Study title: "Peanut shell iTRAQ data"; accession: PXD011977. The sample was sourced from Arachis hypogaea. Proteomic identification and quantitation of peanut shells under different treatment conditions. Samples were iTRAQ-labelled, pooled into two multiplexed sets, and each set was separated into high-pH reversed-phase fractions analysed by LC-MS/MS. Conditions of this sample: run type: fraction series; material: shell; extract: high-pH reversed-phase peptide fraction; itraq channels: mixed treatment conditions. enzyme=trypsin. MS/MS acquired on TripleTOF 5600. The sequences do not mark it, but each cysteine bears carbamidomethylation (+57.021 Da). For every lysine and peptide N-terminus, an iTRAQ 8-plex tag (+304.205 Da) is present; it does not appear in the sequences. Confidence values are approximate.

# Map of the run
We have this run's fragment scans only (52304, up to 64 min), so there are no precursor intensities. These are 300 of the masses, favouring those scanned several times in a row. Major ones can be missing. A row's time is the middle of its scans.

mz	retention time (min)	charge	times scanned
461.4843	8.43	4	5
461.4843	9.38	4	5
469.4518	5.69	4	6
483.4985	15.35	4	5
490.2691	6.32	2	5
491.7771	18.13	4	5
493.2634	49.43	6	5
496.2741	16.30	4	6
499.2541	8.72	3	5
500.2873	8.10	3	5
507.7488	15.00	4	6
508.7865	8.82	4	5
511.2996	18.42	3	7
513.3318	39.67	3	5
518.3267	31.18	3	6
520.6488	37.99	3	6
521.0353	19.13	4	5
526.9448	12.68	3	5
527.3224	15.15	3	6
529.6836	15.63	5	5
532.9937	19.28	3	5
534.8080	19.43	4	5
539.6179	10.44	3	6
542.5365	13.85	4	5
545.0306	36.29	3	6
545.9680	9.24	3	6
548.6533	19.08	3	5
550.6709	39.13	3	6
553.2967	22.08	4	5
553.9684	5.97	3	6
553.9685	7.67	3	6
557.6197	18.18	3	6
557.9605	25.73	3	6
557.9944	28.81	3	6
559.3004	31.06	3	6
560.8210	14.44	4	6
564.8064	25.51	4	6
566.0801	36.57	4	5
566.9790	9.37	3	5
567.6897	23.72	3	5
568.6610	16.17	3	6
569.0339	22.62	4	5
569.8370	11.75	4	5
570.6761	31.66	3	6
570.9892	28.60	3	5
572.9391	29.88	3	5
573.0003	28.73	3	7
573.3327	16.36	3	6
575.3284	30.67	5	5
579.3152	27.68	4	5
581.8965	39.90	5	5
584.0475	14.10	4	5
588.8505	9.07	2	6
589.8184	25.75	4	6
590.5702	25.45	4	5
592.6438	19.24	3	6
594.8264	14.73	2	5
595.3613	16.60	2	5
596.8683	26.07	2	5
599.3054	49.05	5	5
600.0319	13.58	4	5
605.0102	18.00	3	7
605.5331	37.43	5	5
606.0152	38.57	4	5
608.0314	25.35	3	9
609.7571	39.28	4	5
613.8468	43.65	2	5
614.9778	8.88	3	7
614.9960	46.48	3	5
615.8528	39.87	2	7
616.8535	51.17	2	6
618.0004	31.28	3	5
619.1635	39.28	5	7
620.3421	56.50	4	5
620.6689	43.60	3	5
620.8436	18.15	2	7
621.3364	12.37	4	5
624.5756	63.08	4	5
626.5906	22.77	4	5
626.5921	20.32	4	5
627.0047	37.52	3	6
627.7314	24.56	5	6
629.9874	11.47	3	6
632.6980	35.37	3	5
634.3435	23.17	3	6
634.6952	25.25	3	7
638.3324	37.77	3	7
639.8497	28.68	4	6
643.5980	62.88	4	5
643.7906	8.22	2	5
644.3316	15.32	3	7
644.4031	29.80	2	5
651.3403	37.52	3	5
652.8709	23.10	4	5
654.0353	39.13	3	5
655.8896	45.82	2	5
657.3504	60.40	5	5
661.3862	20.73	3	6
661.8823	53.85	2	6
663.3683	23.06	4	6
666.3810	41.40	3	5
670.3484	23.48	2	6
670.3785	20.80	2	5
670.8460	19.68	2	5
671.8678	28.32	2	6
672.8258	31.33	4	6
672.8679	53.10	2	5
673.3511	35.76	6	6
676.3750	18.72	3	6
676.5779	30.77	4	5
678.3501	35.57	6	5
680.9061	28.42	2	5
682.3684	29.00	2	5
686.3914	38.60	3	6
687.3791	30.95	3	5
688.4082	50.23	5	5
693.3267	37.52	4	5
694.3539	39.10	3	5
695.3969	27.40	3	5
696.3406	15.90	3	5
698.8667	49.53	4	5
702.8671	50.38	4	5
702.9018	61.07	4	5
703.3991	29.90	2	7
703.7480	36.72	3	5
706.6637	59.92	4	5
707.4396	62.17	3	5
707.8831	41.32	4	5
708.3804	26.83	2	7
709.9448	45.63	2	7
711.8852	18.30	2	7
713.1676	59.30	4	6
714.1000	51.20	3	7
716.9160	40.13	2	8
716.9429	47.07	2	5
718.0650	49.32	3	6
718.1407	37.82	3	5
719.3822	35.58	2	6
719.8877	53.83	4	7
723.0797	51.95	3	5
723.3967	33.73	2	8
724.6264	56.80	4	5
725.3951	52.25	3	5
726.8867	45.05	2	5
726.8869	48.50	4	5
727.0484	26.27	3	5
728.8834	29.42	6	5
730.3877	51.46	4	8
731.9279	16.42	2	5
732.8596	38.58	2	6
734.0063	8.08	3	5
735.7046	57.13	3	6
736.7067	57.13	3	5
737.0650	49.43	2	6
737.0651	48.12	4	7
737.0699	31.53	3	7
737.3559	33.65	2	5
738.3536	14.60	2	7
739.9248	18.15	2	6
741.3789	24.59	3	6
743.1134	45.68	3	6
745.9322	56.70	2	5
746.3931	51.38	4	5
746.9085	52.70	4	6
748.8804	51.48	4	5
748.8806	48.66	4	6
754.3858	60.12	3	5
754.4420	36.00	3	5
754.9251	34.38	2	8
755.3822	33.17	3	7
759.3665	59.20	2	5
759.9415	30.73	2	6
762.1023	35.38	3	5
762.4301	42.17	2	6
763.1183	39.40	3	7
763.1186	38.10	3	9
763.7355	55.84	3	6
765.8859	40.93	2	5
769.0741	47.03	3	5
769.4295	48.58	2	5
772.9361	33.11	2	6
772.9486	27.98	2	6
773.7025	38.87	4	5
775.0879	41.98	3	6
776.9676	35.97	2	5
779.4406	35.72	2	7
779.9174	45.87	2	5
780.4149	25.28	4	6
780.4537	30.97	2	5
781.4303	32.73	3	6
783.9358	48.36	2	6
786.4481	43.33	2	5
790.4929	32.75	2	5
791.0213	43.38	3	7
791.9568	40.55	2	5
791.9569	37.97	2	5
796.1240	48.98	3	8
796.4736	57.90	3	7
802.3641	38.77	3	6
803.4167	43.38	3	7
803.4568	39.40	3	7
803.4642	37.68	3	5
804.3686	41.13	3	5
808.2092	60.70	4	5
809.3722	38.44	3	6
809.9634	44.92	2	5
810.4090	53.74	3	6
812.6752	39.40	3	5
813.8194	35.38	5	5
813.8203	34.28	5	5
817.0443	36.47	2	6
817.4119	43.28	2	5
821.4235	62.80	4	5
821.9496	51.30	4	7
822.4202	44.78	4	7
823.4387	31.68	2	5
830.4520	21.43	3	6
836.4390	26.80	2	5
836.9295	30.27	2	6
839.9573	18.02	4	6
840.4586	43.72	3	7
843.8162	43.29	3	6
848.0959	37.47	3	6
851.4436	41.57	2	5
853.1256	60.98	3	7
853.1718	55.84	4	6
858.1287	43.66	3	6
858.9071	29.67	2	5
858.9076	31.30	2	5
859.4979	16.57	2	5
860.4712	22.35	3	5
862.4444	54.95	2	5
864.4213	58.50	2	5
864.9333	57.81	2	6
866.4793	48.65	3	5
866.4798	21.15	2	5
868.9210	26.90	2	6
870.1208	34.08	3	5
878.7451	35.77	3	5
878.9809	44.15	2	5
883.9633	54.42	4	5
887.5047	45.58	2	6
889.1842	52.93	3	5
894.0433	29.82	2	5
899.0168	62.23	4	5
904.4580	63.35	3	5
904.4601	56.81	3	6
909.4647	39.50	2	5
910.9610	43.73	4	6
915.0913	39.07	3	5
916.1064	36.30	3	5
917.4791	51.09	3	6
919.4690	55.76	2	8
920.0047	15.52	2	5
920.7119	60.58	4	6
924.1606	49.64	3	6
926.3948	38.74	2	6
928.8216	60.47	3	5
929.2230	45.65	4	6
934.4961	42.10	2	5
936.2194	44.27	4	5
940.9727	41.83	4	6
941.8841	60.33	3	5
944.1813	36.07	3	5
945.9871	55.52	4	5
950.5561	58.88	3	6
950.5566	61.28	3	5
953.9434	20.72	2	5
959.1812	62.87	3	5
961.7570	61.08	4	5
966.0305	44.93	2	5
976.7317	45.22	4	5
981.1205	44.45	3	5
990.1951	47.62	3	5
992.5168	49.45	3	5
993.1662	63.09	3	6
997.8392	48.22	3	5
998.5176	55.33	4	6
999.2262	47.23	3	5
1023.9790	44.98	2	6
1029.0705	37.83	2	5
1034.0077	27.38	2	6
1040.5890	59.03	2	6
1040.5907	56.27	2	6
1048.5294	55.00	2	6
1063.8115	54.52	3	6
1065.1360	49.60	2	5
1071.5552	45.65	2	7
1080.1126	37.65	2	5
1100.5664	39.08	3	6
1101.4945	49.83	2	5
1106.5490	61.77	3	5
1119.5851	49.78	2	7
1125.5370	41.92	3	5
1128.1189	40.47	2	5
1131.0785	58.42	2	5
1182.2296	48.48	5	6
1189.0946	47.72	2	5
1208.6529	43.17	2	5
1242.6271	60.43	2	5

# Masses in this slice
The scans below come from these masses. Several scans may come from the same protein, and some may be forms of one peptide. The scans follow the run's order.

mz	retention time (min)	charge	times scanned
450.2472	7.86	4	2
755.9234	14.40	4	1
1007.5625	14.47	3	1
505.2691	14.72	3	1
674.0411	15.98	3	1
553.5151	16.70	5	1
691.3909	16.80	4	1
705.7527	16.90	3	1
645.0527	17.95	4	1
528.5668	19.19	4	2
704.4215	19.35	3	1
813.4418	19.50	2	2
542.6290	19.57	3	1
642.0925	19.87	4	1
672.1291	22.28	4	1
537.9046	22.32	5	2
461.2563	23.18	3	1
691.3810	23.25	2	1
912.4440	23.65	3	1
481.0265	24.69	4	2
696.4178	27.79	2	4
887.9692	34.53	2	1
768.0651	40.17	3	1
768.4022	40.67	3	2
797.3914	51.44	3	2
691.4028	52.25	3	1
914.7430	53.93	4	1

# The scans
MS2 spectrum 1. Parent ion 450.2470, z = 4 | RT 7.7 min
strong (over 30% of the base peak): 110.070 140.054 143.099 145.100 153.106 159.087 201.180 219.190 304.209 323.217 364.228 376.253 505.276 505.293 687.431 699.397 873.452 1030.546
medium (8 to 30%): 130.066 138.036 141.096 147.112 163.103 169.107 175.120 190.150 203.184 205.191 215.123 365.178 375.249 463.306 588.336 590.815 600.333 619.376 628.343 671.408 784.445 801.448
Best match: AEIEVDDDKR
Certainty: 90%
From: Pseudouridine synthase I TruA alpha/beta domain-containing protein (Ahy_A01g001350, A0A445EMW6)
Fragment matches: y1+ at 175.120; y7++ at 590.815; b1+ at 376.253; b2+ at 505.293

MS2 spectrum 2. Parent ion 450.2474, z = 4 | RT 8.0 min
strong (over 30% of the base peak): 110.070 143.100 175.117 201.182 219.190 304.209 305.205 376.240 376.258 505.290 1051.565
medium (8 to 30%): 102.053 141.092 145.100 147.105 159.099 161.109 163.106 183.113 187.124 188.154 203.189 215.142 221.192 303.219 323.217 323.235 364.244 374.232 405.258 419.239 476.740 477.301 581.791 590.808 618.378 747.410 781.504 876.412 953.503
Same precursor as scan 1 and at about the same time. Recurring here: scan 1's b2+, y1+ and y7++.
Best match: AEIEVDDDKR
Certainty: 99%
From: Pseudouridine synthase I TruA alpha/beta domain-containing protein (Ahy_A01g001350, A0A445EMW6)
Fragment matches: y1+ at 175.117; y2++ at 304.209; y4++ at 419.239; y6+ at 1051.565; y7++ at 590.808; b2+ at 505.290; b3+ at 618.378; b4+ at 747.410; a2+ at 477.301; imm(E) at 102.053

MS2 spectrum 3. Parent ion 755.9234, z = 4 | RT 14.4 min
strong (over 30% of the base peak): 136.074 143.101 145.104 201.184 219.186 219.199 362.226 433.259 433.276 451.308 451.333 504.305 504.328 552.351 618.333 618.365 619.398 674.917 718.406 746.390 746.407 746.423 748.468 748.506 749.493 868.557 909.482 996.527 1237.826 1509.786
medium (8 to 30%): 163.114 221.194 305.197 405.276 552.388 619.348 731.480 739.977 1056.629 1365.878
Best match: GAANQYSSSDSGLLQGKPVTK
Certainty: 90%
From: GBF-interacting protein 1 N-terminal domain-containing protein (Ahy_B03g061645, A0A444ZRL1)
Fragment matches: y4+ at 748.506; y6+ at 1237.826; y6++ at 619.398; y7+ at 1365.878; y8++ at 739.977; y11++ at 868.557; y15++ at 1056.629; b2+ at 433.276; b3+ at 504.305; b4+ at 618.365; b5+ at 746.407; b6+ at 909.482; b7+ at 996.527; y7-NH3++ at 674.917; y8-NH3++ at 731.480; a2+ at 405.276; imm(Y) at 136.074

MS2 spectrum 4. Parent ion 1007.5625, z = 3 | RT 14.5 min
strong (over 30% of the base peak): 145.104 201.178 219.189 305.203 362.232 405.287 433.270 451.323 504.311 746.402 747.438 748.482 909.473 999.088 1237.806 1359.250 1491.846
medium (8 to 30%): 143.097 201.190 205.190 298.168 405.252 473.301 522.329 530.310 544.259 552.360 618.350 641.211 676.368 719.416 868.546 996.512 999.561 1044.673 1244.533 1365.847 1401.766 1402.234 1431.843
Same neutral mass as scan 3, at another charge and at about the same time. Recurring here: that scan's b2+, b3+, b4+, b5+, b6+, b7+, y6+ and y11++.
Best match: GAANQYSSSDSGLLQGKPVTK
Certainty: 99%
From: GBF-interacting protein 1 N-terminal domain-containing protein (Ahy_B03g061645, A0A444ZRL1)
Fragment matches: y1+ at 451.323; y2+ at 552.360; y4+ at 748.482; y6+ at 1237.806; y7+ at 1365.847; y11++ at 868.546; b1+ at 362.232; b2+ at 433.270; b3+ at 504.311; b4+ at 618.350; b5+ at 746.402; b6+ at 909.473; b7+ at 996.512

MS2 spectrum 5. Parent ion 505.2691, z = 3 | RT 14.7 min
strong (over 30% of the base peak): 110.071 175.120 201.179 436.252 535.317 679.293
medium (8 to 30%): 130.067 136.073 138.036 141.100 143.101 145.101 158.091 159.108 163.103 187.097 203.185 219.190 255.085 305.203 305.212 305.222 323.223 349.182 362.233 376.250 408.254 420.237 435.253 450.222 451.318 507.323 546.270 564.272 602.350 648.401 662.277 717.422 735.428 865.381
Best match: MVLSVDNTSSR at M+1
Certainty: 99%
From: Patellin-6 (Ahy_A02g006524, A0A445EAN9)
Fragment matches: y1+ at 175.120; y3+ at 349.182; y4+ at 450.222; y5+ at 564.272; y6+ at 679.293; y8+ at 865.381; b1+ at 436.252; b2+ at 535.317; b3+ at 648.401; b4+ at 735.428; y1-NH3+ at 158.091; y5-H2O+ at 546.270; y6-NH3+ at 662.277; b4-H2O+ at 717.422; a1+ at 408.254; a2+ at 507.323; whole tag at 305.212

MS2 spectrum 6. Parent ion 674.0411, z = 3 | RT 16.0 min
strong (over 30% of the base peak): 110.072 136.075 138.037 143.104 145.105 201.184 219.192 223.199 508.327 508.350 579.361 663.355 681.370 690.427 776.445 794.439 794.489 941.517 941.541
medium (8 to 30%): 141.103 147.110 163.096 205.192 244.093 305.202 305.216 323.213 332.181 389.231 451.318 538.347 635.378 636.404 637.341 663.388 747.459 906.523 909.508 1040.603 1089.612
Best match: STSTLFVASDQAGK
Certainty: 90%
From: DUF3700 domain-containing protein (Ahy_A04g021262, A0A445DK59)
Fragment matches: y1+ at 451.318; y6+ at 909.508; b4+ at 681.370; b6+ at 941.517; b7+ at 1040.603; b4-H2O+ at 663.355; b5-H2O+ at 776.445

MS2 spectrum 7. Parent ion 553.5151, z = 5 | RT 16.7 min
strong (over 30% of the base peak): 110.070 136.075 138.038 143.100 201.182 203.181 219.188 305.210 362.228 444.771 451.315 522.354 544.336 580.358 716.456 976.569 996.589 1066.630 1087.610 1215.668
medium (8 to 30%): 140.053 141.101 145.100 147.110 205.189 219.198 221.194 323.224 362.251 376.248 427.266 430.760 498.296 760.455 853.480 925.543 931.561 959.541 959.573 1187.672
Best match: REGLQAQQIPASAQSTVLEK at M+1
Certainty: 75%
Also possible: REGLQAQQIPASAQ(+0.98)STVLEK, 15%
The extra dalton could be deamidation or an isotope peak.
From: IBB domain-containing protein (Ahy_A09g044801, A0A445BKU3)
Fragment matches (first sequence): y1+ at 451.315; y2+ at 580.358; b4+ at 760.455; b6+ at 959.541; b7+ at 1087.610; b8+ at 1215.668; a6+ at 931.561; a8+ at 1187.672; whole tag at 305.210

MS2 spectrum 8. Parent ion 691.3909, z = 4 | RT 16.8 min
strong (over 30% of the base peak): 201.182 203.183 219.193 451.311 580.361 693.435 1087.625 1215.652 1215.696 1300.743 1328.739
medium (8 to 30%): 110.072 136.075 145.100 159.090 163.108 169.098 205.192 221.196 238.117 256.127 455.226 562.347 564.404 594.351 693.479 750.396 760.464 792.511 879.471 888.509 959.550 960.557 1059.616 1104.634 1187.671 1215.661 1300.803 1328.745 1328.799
Best match: REGLQAQQIPASAQSTVLEK
Certainty: 99%
From: IBB domain-containing protein (Ahy_A09g044801, A0A445BKU3)
Fragment matches: y1+ at 451.311; y2+ at 580.361; y3+ at 693.435; y4+ at 792.511; b4+ at 760.464; b5+ at 888.509; b6+ at 959.550; b7+ at 1087.625; b8+ at 1215.661; b9+ at 1328.745; y2-H2O+ at 562.347; a7+ at 1059.616; a8+ at 1187.671; a9+ at 1300.743; internal PAS-H2O at 238.117; internal PAS at 256.127; b6+ isotope at 960.557

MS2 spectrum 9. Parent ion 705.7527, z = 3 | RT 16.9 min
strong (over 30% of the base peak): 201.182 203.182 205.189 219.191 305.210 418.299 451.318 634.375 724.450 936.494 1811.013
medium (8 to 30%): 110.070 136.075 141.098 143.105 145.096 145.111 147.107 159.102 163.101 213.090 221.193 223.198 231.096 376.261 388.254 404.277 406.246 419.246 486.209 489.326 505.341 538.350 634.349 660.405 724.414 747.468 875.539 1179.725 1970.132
Best match: TVELKPDWSK
Certainty: 90%
From: STI1 domain-containing protein (Ahy_A05g025844, A0A445D9P5)
Fragment matches: y1+ at 451.318; y2+ at 538.350; y5+ at 936.494; b3+ at 634.375; b4+ at 747.468; whole tag at 305.210

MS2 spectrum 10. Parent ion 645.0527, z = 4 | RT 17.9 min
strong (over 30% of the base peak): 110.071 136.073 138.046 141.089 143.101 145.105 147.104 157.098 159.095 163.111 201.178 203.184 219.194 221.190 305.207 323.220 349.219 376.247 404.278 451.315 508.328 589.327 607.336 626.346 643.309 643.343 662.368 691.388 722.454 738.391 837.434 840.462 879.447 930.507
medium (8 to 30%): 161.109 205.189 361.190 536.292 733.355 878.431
Best match: AYSHDWTECPFVHPGENAR
Certainty: 90%
From: C3H1-type domain-containing protein (Ahy_B07g088004, A0A444YDI8)
Fragment matches: y6+ at 643.309; y8+ at 879.447; b1+ at 376.247; b3+ at 626.346; b5+ at 878.431; imm(H) at 110.071

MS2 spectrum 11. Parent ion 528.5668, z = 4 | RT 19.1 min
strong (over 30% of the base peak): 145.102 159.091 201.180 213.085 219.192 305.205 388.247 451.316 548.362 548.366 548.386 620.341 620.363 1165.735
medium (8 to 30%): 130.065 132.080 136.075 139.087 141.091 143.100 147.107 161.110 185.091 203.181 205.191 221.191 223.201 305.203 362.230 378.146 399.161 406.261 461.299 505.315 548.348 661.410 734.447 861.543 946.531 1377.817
Best match: TVDLKPDWPK
Certainty: 99%
From: a variant or close relative of STI1 domain-containing protein (Ahy_A05g025844, A0A445D9P5)
Fragment matches: y1+ at 451.316; y2+ at 548.366; y3+ at 734.447; y5+ at 946.531; b1+ at 406.261; b3+ at 620.363; b5+ at 1165.735; b7+ at 1377.817; imm(W) at 159.091

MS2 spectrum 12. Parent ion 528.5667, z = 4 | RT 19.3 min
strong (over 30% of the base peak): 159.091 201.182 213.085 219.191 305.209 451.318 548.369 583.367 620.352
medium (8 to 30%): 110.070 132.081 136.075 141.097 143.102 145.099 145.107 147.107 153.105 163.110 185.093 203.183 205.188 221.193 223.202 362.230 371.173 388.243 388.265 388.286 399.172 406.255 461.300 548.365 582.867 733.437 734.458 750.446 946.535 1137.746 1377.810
Same precursor as scan 11 and at about the same time. Shared peaks include scan 11's b1+, b3+, b7+, y1+, y2+, y3+ and y5+.
Best match: TVDLKPDWPK
Certainty: 99%
From: a variant or close relative of STI1 domain-containing protein (Ahy_A05g025844, A0A445D9P5)
Fragment matches: y1+ at 451.318; y2+ at 548.369; y3+ at 734.458; y5+ at 946.535; b1+ at 406.255; b3+ at 620.352; b4+ at 733.437; b5++ at 583.367; b7+ at 1377.810; internal PD-CO at 185.093; internal PD at 213.085; imm(W) at 159.091; whole tag at 305.209

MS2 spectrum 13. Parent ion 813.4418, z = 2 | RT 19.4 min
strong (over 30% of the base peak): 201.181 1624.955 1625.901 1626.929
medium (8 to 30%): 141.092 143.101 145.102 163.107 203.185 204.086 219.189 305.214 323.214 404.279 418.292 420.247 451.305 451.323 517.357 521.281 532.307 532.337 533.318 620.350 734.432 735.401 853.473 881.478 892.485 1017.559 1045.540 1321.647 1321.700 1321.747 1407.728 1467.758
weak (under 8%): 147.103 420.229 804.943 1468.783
Best match: DTVNFYMK
Certainty: 75%
From: Amine oxidase (Ahy_A08g040399, A0A445BZ60), if the peptide is right
Fragment matches: y1+ at 451.323; y4+ at 892.485; b1+ at 420.247; b2+ at 521.281; b3+ at 620.350; b5+ at 881.478; a5+ at 853.473; precursor-NH3++ at 804.943; whole tag at 305.214

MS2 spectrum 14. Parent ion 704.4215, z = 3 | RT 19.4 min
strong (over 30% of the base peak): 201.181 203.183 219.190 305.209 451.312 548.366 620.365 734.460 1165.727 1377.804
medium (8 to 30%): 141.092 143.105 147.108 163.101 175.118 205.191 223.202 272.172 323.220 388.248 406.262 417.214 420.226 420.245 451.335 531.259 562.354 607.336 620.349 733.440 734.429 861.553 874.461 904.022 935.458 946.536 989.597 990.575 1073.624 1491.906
Same neutral mass as scan 11, at another charge and at about the same time. Recurring here: that scan's b1+, b3+, b5+, b7+, y1+, y2+, y3+ and y5+.
Best match: TVDLKPDWPK
Certainty: 99%
From: a variant or close relative of STI1 domain-containing protein (Ahy_A05g025844, A0A445D9P5)
Fragment matches: y1+ at 451.312; y2+ at 548.366; y3+ at 734.460; y5+ at 946.536; y7+ at 1491.906; b1+ at 406.262; b3+ at 620.349; b4+ at 733.440; b5+ at 1165.727; b7+ at 1377.804; whole tag at 305.209

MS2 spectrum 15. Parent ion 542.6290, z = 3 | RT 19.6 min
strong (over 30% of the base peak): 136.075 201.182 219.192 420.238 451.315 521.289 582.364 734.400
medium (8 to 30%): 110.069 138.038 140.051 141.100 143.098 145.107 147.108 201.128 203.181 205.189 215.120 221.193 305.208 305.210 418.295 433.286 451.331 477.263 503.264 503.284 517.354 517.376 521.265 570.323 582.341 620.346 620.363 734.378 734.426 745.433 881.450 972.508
Best match: DTVNFYMK
Certainty: 99%
From: Amine oxidase (Ahy_A08g040399, A0A445BZ60)
Fragment matches: y1+ at 451.315; y2+ at 582.364; y3+ at 745.433; b1+ at 420.238; b2+ at 521.289; b3+ at 620.363; b4+ at 734.400; b5+ at 881.450; b2-H2O+ at 503.284; imm(Y) at 136.075

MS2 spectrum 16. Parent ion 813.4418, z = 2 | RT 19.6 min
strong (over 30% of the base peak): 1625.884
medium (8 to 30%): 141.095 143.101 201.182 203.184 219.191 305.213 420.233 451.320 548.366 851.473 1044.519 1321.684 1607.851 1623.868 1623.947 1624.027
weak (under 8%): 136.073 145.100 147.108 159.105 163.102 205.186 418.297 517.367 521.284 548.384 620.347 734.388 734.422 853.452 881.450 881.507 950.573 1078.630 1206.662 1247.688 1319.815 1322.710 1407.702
Same neutral mass as scan 15, in a different charge state and at about the same time. The peaks in common include that scan's b1+, b2+, b4+, b5+ and y1+.
Best match: DTVNFYMK
Certainty: 99%
From: Amine oxidase (Ahy_A08g040399, A0A445BZ60)
Fragment matches: y1+ at 451.320; y7+ at 1206.662; b1+ at 420.233; b2+ at 521.284; b3+ at 620.347; b4+ at 734.388; b5+ at 881.450; b6+ at 1044.519; imm(Y) at 136.073

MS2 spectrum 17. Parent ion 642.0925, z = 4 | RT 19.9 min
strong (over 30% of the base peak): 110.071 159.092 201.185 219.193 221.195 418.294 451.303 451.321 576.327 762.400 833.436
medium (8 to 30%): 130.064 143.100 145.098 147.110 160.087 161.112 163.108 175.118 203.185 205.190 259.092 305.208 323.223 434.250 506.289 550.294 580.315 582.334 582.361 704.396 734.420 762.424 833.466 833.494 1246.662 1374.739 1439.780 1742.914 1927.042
Best match: EAAWAISNATSGGSHEQIK
Certainty: 90%
From: IBB domain-containing protein (Ahy_A09g044801, A0A445BKU3)
Fragment matches: y8++ at 580.315; y9+ at 1246.662; b1+ at 434.250; b3+ at 576.327; b4+ at 762.400; b5+ at 833.436; imm(H) at 110.071; imm(W) at 159.092; whole tag at 305.208

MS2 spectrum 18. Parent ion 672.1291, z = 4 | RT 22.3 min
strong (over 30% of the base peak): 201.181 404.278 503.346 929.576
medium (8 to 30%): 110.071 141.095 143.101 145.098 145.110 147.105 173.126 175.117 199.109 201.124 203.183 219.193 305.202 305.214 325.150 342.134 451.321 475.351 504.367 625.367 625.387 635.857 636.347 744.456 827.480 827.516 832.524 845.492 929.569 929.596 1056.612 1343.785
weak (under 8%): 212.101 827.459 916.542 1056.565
Best match: VVPSGTAASLLDPEDPPQKR
Certainty: 90%
From: Amine oxidase (Ahy_A08g040399, A0A445BZ60)
Fragment matches: y1+ at 175.117; y4+ at 832.524; y5+ at 929.576; y8++ at 635.857; b1+ at 404.278; b2+ at 503.346; b5+ at 744.456; b6+ at 845.492; b7+ at 916.542; b6-H2O+ at 827.480; a2+ at 475.351

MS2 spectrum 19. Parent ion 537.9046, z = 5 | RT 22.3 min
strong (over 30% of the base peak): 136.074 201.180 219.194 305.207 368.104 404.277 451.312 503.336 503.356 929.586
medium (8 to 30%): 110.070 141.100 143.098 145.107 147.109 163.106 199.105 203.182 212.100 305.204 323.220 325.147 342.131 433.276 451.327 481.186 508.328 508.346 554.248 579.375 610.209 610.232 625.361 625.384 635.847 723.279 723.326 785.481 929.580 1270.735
The same neutral mass as scan 18, in a different charge state and at about the same time. The peaks in common include scan 18's b1+, b2+, y5+ and y8++.
Best match: VVPSGTAASLLDPEDPPQKR
Certainty: 60%
From: Amine oxidase (Ahy_A08g040399, A0A445BZ60), if the peptide is right
Fragment matches: y5+ at 929.580; y8++ at 635.847; b1+ at 404.277; b2+ at 503.356

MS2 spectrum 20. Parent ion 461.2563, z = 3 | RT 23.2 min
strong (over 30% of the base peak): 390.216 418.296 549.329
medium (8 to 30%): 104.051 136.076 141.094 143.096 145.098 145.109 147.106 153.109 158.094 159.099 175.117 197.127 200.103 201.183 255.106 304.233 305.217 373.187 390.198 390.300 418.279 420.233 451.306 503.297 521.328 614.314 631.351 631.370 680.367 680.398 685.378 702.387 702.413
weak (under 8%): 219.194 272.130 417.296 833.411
Best match: LMMAQLTNR
Certainty: 99%
From: J domain-containing protein (Ahy_A06g027564, A0A445CP23)
Fragment matches: y1+ at 175.117; y3+ at 390.216; y4+ at 503.297; y5+ at 631.351; y6+ at 702.387; b1+ at 418.296; b2+ at 549.329; b3+ at 680.367; y1-NH3+ at 158.094; y2-NH3+ at 272.130; y3-NH3+ at 373.187; y5-NH3+ at 614.314; a1+ at 390.300; internal AQ at 200.103; imm(M) at 104.051

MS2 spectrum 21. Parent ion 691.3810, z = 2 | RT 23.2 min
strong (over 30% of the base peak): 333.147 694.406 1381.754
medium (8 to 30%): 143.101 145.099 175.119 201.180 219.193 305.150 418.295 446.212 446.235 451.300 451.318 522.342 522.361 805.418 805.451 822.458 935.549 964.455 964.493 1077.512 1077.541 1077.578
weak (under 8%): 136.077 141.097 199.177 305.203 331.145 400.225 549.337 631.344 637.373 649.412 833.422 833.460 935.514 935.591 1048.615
Same neutral mass as scan 20, at another charge and at about the same time. Shared peaks include scan 20's b1+, b2+, y1+ and y5+.
Best match: LMMAQLTNR
Certainty: 90%
From: J domain-containing protein (Ahy_A06g027564, A0A445CP23)
Fragment matches: y1+ at 175.119; y5+ at 631.344; y7+ at 833.422; y8+ at 964.455; b1+ at 418.295; b2+ at 549.337; precursor+ at 1381.754

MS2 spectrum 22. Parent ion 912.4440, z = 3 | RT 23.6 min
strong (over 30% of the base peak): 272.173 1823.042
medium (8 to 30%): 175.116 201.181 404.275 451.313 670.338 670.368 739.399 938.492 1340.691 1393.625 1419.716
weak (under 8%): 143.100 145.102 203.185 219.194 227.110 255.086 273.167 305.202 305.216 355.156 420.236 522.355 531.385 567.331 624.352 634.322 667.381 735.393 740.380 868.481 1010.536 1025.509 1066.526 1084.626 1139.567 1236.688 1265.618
Best match: SSAASMADIEDVDEN(+0.98)DLSEK
Certainty: 40%
Also possible: SSAASMADIEDVDENDLSEK at M+1, 10%; RCGGGDESWGSGMSADGSILK, 5%
From: Golgin candidate 6 (Ahy_B05g074471, A0A444YYY1), if the peptide is right
Fragment matches (first sequence): y1+ at 451.313; y3+ at 667.381; y6+ at 1010.536; y7+ at 1139.567

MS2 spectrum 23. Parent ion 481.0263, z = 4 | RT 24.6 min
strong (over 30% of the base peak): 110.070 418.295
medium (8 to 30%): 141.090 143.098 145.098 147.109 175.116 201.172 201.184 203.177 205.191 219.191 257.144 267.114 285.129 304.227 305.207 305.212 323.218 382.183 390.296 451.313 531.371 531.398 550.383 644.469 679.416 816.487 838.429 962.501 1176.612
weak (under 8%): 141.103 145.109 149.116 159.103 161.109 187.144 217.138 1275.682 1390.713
Best match: LLSQDPFHEVK
Certainty: 99%
From: GBF-interacting protein 1 N-terminal domain-containing protein (Ahy_B03g061645, A0A444ZRL1)
Fragment matches: y1+ at 451.313; y2+ at 550.383; y3+ at 679.416; y4+ at 816.487; y9+ at 1390.713; b1+ at 418.295; b2+ at 531.371; a1+ at 390.296; internal PFH at 382.183; imm(H) at 110.070; whole tag at 305.212

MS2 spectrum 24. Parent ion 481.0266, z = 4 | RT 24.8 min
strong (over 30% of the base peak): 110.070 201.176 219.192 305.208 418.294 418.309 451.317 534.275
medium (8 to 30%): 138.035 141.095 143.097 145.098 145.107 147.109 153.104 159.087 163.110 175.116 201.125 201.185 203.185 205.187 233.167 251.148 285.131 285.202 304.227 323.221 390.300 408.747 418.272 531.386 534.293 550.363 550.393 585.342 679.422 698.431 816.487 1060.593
The same precursor as scan 23 and at about the same time. Recurring here: that scan's b1+, y1+, y2+, y3+ and y4+.
Best match: LLSQDPFHEVK
Certainty: 99%
From: GBF-interacting protein 1 N-terminal domain-containing protein (Ahy_B03g061645, A0A444ZRL1)
Fragment matches: y1+ at 451.317; y2+ at 550.393; y3+ at 679.422; y4+ at 816.487; y4++ at 408.747; y6+ at 1060.593; b1+ at 418.294; b2+ at 531.386; a1+ at 390.300; imm(H) at 110.070

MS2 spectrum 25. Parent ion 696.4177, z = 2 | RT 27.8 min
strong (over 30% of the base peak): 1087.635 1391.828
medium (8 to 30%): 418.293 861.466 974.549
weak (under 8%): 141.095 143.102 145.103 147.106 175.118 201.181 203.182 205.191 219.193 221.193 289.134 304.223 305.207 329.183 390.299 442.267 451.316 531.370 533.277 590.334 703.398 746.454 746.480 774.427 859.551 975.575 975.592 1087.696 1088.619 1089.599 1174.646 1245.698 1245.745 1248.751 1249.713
Best match: LISAGIVQMR
Certainty: 99%
From: STI1 domain-containing protein (Ahy_A05g025844, A0A445D9P5)
Fragment matches: y1+ at 175.118; y4+ at 533.277; y6+ at 703.398; y7+ at 774.427; y8+ at 861.466; y9+ at 974.549; b1+ at 418.293; b5+ at 746.480; b6+ at 859.551; y2-NH3+ at 289.134; a1+ at 390.299; precursor+ at 1391.828; internal ISAG at 329.183

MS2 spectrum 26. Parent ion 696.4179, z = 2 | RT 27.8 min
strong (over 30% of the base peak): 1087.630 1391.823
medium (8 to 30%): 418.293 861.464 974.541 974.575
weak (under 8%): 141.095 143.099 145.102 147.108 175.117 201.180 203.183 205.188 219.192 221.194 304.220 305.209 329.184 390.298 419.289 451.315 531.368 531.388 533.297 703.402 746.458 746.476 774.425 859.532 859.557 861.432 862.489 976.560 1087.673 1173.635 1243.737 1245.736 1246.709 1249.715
The same precursor as scan 25 and at about the same time. Shared peaks include that scan's b1+, b5+, b6+, y1+, y6+, y7+, y8+ and y9+.
Best match: LISAGIVQMR
Certainty: 99%
From: STI1 domain-containing protein (Ahy_A05g025844, A0A445D9P5)
Fragment matches: y1+ at 175.117; y4+ at 533.297; y6+ at 703.402; y7+ at 774.425; y8+ at 861.464; y9+ at 974.541; b1+ at 418.293; b2+ at 531.388; b5+ at 746.476; b6+ at 859.557; a1+ at 390.298; internal ISAG at 329.184

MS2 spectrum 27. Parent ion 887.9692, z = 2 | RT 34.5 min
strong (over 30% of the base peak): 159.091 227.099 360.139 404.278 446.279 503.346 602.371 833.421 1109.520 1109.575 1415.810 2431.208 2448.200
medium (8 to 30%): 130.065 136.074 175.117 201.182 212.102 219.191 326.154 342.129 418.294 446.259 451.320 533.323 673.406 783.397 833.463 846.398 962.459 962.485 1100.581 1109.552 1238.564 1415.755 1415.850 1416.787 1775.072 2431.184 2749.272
Best match: VVPSGTAASLLDPED
Certainty: 55%
From: Amine oxidase (Ahy_A08g040399, A0A445BZ60), if the peptide is right
Fragment matches: y3+ at 360.139; b1+ at 404.278; b2+ at 503.346; b12+ at 1415.810; y3-H2O+ at 342.129

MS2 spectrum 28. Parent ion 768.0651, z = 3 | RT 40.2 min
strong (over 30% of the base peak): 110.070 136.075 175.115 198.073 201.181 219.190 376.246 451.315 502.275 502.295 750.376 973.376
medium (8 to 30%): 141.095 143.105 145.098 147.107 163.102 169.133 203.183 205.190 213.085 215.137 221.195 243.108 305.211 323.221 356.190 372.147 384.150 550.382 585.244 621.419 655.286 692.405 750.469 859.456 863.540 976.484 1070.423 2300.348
Best match: AMQDPEIQNILQDPVMR
Certainty: 90%
From: STI1 domain-containing protein (Ahy_A05g025844, A0A445D9P5)
Fragment matches: y4+ at 502.275; b1+ at 376.246; b4+ at 750.376; b6+ at 976.484; whole tag at 305.211

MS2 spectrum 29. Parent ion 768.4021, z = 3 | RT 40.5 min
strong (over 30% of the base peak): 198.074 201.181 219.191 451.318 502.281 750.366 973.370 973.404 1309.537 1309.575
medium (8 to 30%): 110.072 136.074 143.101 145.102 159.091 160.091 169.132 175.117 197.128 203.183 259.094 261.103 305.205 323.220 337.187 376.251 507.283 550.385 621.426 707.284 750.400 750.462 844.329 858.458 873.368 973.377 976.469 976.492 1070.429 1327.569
Best match: AMQDPEIQNILQDPVMR at M+1
Certainty: 75%
From: STI1 domain-containing protein (Ahy_A05g025844, A0A445D9P5), if the peptide is right
Fragment matches: y1+ at 175.117; y4+ at 502.281; y7+ at 858.458; b1+ at 376.251; b2+ at 507.283; b4+ at 750.366; b6+ at 976.469

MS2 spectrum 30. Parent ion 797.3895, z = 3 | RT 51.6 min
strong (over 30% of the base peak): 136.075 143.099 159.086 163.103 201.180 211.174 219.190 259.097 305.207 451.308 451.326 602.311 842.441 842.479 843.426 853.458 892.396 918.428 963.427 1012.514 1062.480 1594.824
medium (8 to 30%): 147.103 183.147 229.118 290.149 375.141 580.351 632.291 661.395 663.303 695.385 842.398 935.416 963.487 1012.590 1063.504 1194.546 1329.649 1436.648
Best match: NGENDGAVMWGIPLLGGDDR
Certainty: 60%
From: Patellin-6 (Ahy_A02g006524, A0A445EAN9), if the peptide is right
Fragment matches: y2+ at 290.149; y6+ at 632.291; y8+ at 842.441; y12+ at 1329.649

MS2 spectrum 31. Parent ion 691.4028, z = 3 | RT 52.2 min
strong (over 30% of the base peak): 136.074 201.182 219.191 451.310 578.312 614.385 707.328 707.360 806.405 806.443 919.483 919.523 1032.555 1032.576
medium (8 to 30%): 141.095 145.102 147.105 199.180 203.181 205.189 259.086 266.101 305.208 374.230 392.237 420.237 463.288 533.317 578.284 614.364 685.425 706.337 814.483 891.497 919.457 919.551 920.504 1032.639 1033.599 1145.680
Best match: SAN(+0.98)EVLLIIEAYK
Certainty: 99%
From: DUF3700 domain-containing protein (Ahy_A04g021262, A0A445DK59)
Fragment matches: y1+ at 451.310; y2+ at 614.385; y3+ at 685.425; b2+ at 463.288; b3+ at 578.312; b4+ at 707.360; b5+ at 806.405; b6+ at 919.523; b7+ at 1032.576; b8+ at 1145.680; imm(Y) at 136.074

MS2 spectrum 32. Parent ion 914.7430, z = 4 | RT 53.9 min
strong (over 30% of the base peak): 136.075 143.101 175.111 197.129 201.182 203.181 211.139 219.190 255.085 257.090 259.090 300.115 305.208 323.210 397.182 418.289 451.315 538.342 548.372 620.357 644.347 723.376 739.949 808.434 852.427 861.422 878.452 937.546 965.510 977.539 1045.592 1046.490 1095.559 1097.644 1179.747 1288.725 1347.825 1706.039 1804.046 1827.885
Best match: KLESLPAMVAGVLSNDNSQQLEATTQFR
Certainty: 90%
From: a variant or close relative of IBB domain-containing protein (Ahy_A09g044801, A0A445BKU3)
Fragment matches: y6+ at 723.376; y7+ at 852.427; y8+ at 965.510; b5+ at 1179.747; b7+ at 1347.825; b8++ at 739.949; b11+ at 1706.039

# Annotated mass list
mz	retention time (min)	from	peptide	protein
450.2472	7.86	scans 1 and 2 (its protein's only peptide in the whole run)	AEIEVDDDKR	Pseudouridine synthase I TruA alpha/beta domain-containing protein (A0A445EMW6) (rests on one peptide)
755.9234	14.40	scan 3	GAANQYSSSDSGLLQGKPVTK	GBF-interacting protein 1 N-terminal domain-containing protein (A0A444ZRL1)
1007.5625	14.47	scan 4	GAANQYSSSDSGLLQGKPVTK	GBF-interacting protein 1 N-terminal domain-containing protein (A0A444ZRL1)
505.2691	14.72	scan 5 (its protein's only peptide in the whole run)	MVLSVDNTSSR at M+1	Patellin-6 (A0A445EAN9) (rests on one peptide)
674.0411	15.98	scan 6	STSTLFVASDQAGK	DUF3700 domain-containing protein (A0A445DK59)
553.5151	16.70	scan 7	REGLQAQQIPASAQSTVLEK at M+1 (uncertain)	IBB domain-containing protein (A0A445BKU3)
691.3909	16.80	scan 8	REGLQAQQIPASAQSTVLEK	IBB domain-containing protein (A0A445BKU3)
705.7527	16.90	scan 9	TVELKPDWSK	STI1 domain-containing protein (A0A445D9P5)
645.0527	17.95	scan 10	AYSHDWTECPFVHPGENAR	C3H1-type domain-containing protein (A0A444YDI8)
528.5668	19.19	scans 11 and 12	TVDLKPDWPK	a variant or close relative of STI1 domain-containing protein (A0A445D9P5)
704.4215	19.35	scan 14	TVDLKPDWPK	a variant or close relative of STI1 domain-containing protein (A0A445D9P5)
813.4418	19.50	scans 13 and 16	DTVNFYMK	Amine oxidase (A0A445BZ60)
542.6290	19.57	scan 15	DTVNFYMK	Amine oxidase (A0A445BZ60)
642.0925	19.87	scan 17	EAAWAISNATSGGSHEQIK	IBB domain-containing protein (A0A445BKU3)
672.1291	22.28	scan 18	VVPSGTAASLLDPEDPPQKR	Amine oxidase (A0A445BZ60)
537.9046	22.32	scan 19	VVPSGTAASLLDPEDPPQKR (uncertain)	Amine oxidase (A0A445BZ60), if the peptide is right
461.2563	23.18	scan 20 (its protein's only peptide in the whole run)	LMMAQLTNR	J domain-containing protein (A0A445CP23) (rests on one peptide)
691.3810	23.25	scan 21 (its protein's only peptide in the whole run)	LMMAQLTNR	J domain-containing protein (A0A445CP23) (rests on one peptide)
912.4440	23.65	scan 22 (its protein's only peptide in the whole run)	SSAASMADIEDVDEN(+0.98)DLSEK (only a guess)	Golgin candidate 6 (A0A444YYY1), if the peptide is right (rests on one peptide)
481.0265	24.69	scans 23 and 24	LLSQDPFHEVK	GBF-interacting protein 1 N-terminal domain-containing protein (A0A444ZRL1)
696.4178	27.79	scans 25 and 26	LISAGIVQMR	STI1 domain-containing protein (A0A445D9P5)
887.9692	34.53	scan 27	VVPSGTAASLLDPED (uncertain)	Amine oxidase (A0A445BZ60), if the peptide is right
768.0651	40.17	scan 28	AMQDPEIQNILQDPVMR	STI1 domain-containing protein (A0A445D9P5)
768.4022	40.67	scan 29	AMQDPEIQNILQDPVMR at M+1 (uncertain)	STI1 domain-containing protein (A0A445D9P5), if the peptide is right
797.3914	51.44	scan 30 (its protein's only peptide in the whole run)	NGENDGAVMWGIPLLGGDDR (uncertain)	Patellin-6 (A0A445EAN9), if the peptide is right (rests on one peptide)
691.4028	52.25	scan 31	SAN(+0.98)EVLLIIEAYK	DUF3700 domain-containing protein (A0A445DK59)
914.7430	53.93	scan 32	KLESLPAMVAGVLSNDNSQQLEATTQFR	a variant or close relative of IBB domain-containing protein (A0A445BKU3)

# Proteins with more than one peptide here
- Scans 3, 4, 23 and 24: 2 peptides of GBF-interacting protein 1 N-terminal domain-containing protein (Ahy_B03g061645, A0A444ZRL1). These scans cover residues 57-67 and 108-128 of its 857 residues.
- Scans 6 and 31: 2 peptides of DUF3700 domain-containing protein (Ahy_A04g021262, A0A445DK59). These scans cover residues 99-111 and 140-153 of its 236 residues.
- Scans 7, 8, 17 and 32: 3 peptides of IBB domain-containing protein (Ahy_A09g044801, A0A445BKU3) or of its close relatives.
- Scans 9, 11, 12, 14, 25, 26 and 28: 4 peptides of STI1 domain-containing protein (Ahy_A05g025844, A0A445D9P5) or of its close relatives. Scan 29 may belong here too.
- Scans 15, 16 and 18: 2 peptides of Amine oxidase (Ahy_A08g040399, A0A445BZ60). These scans cover residues 240-247 and 609-628 of its 737 residues. Scans 13, 19 and 27 may belong here too.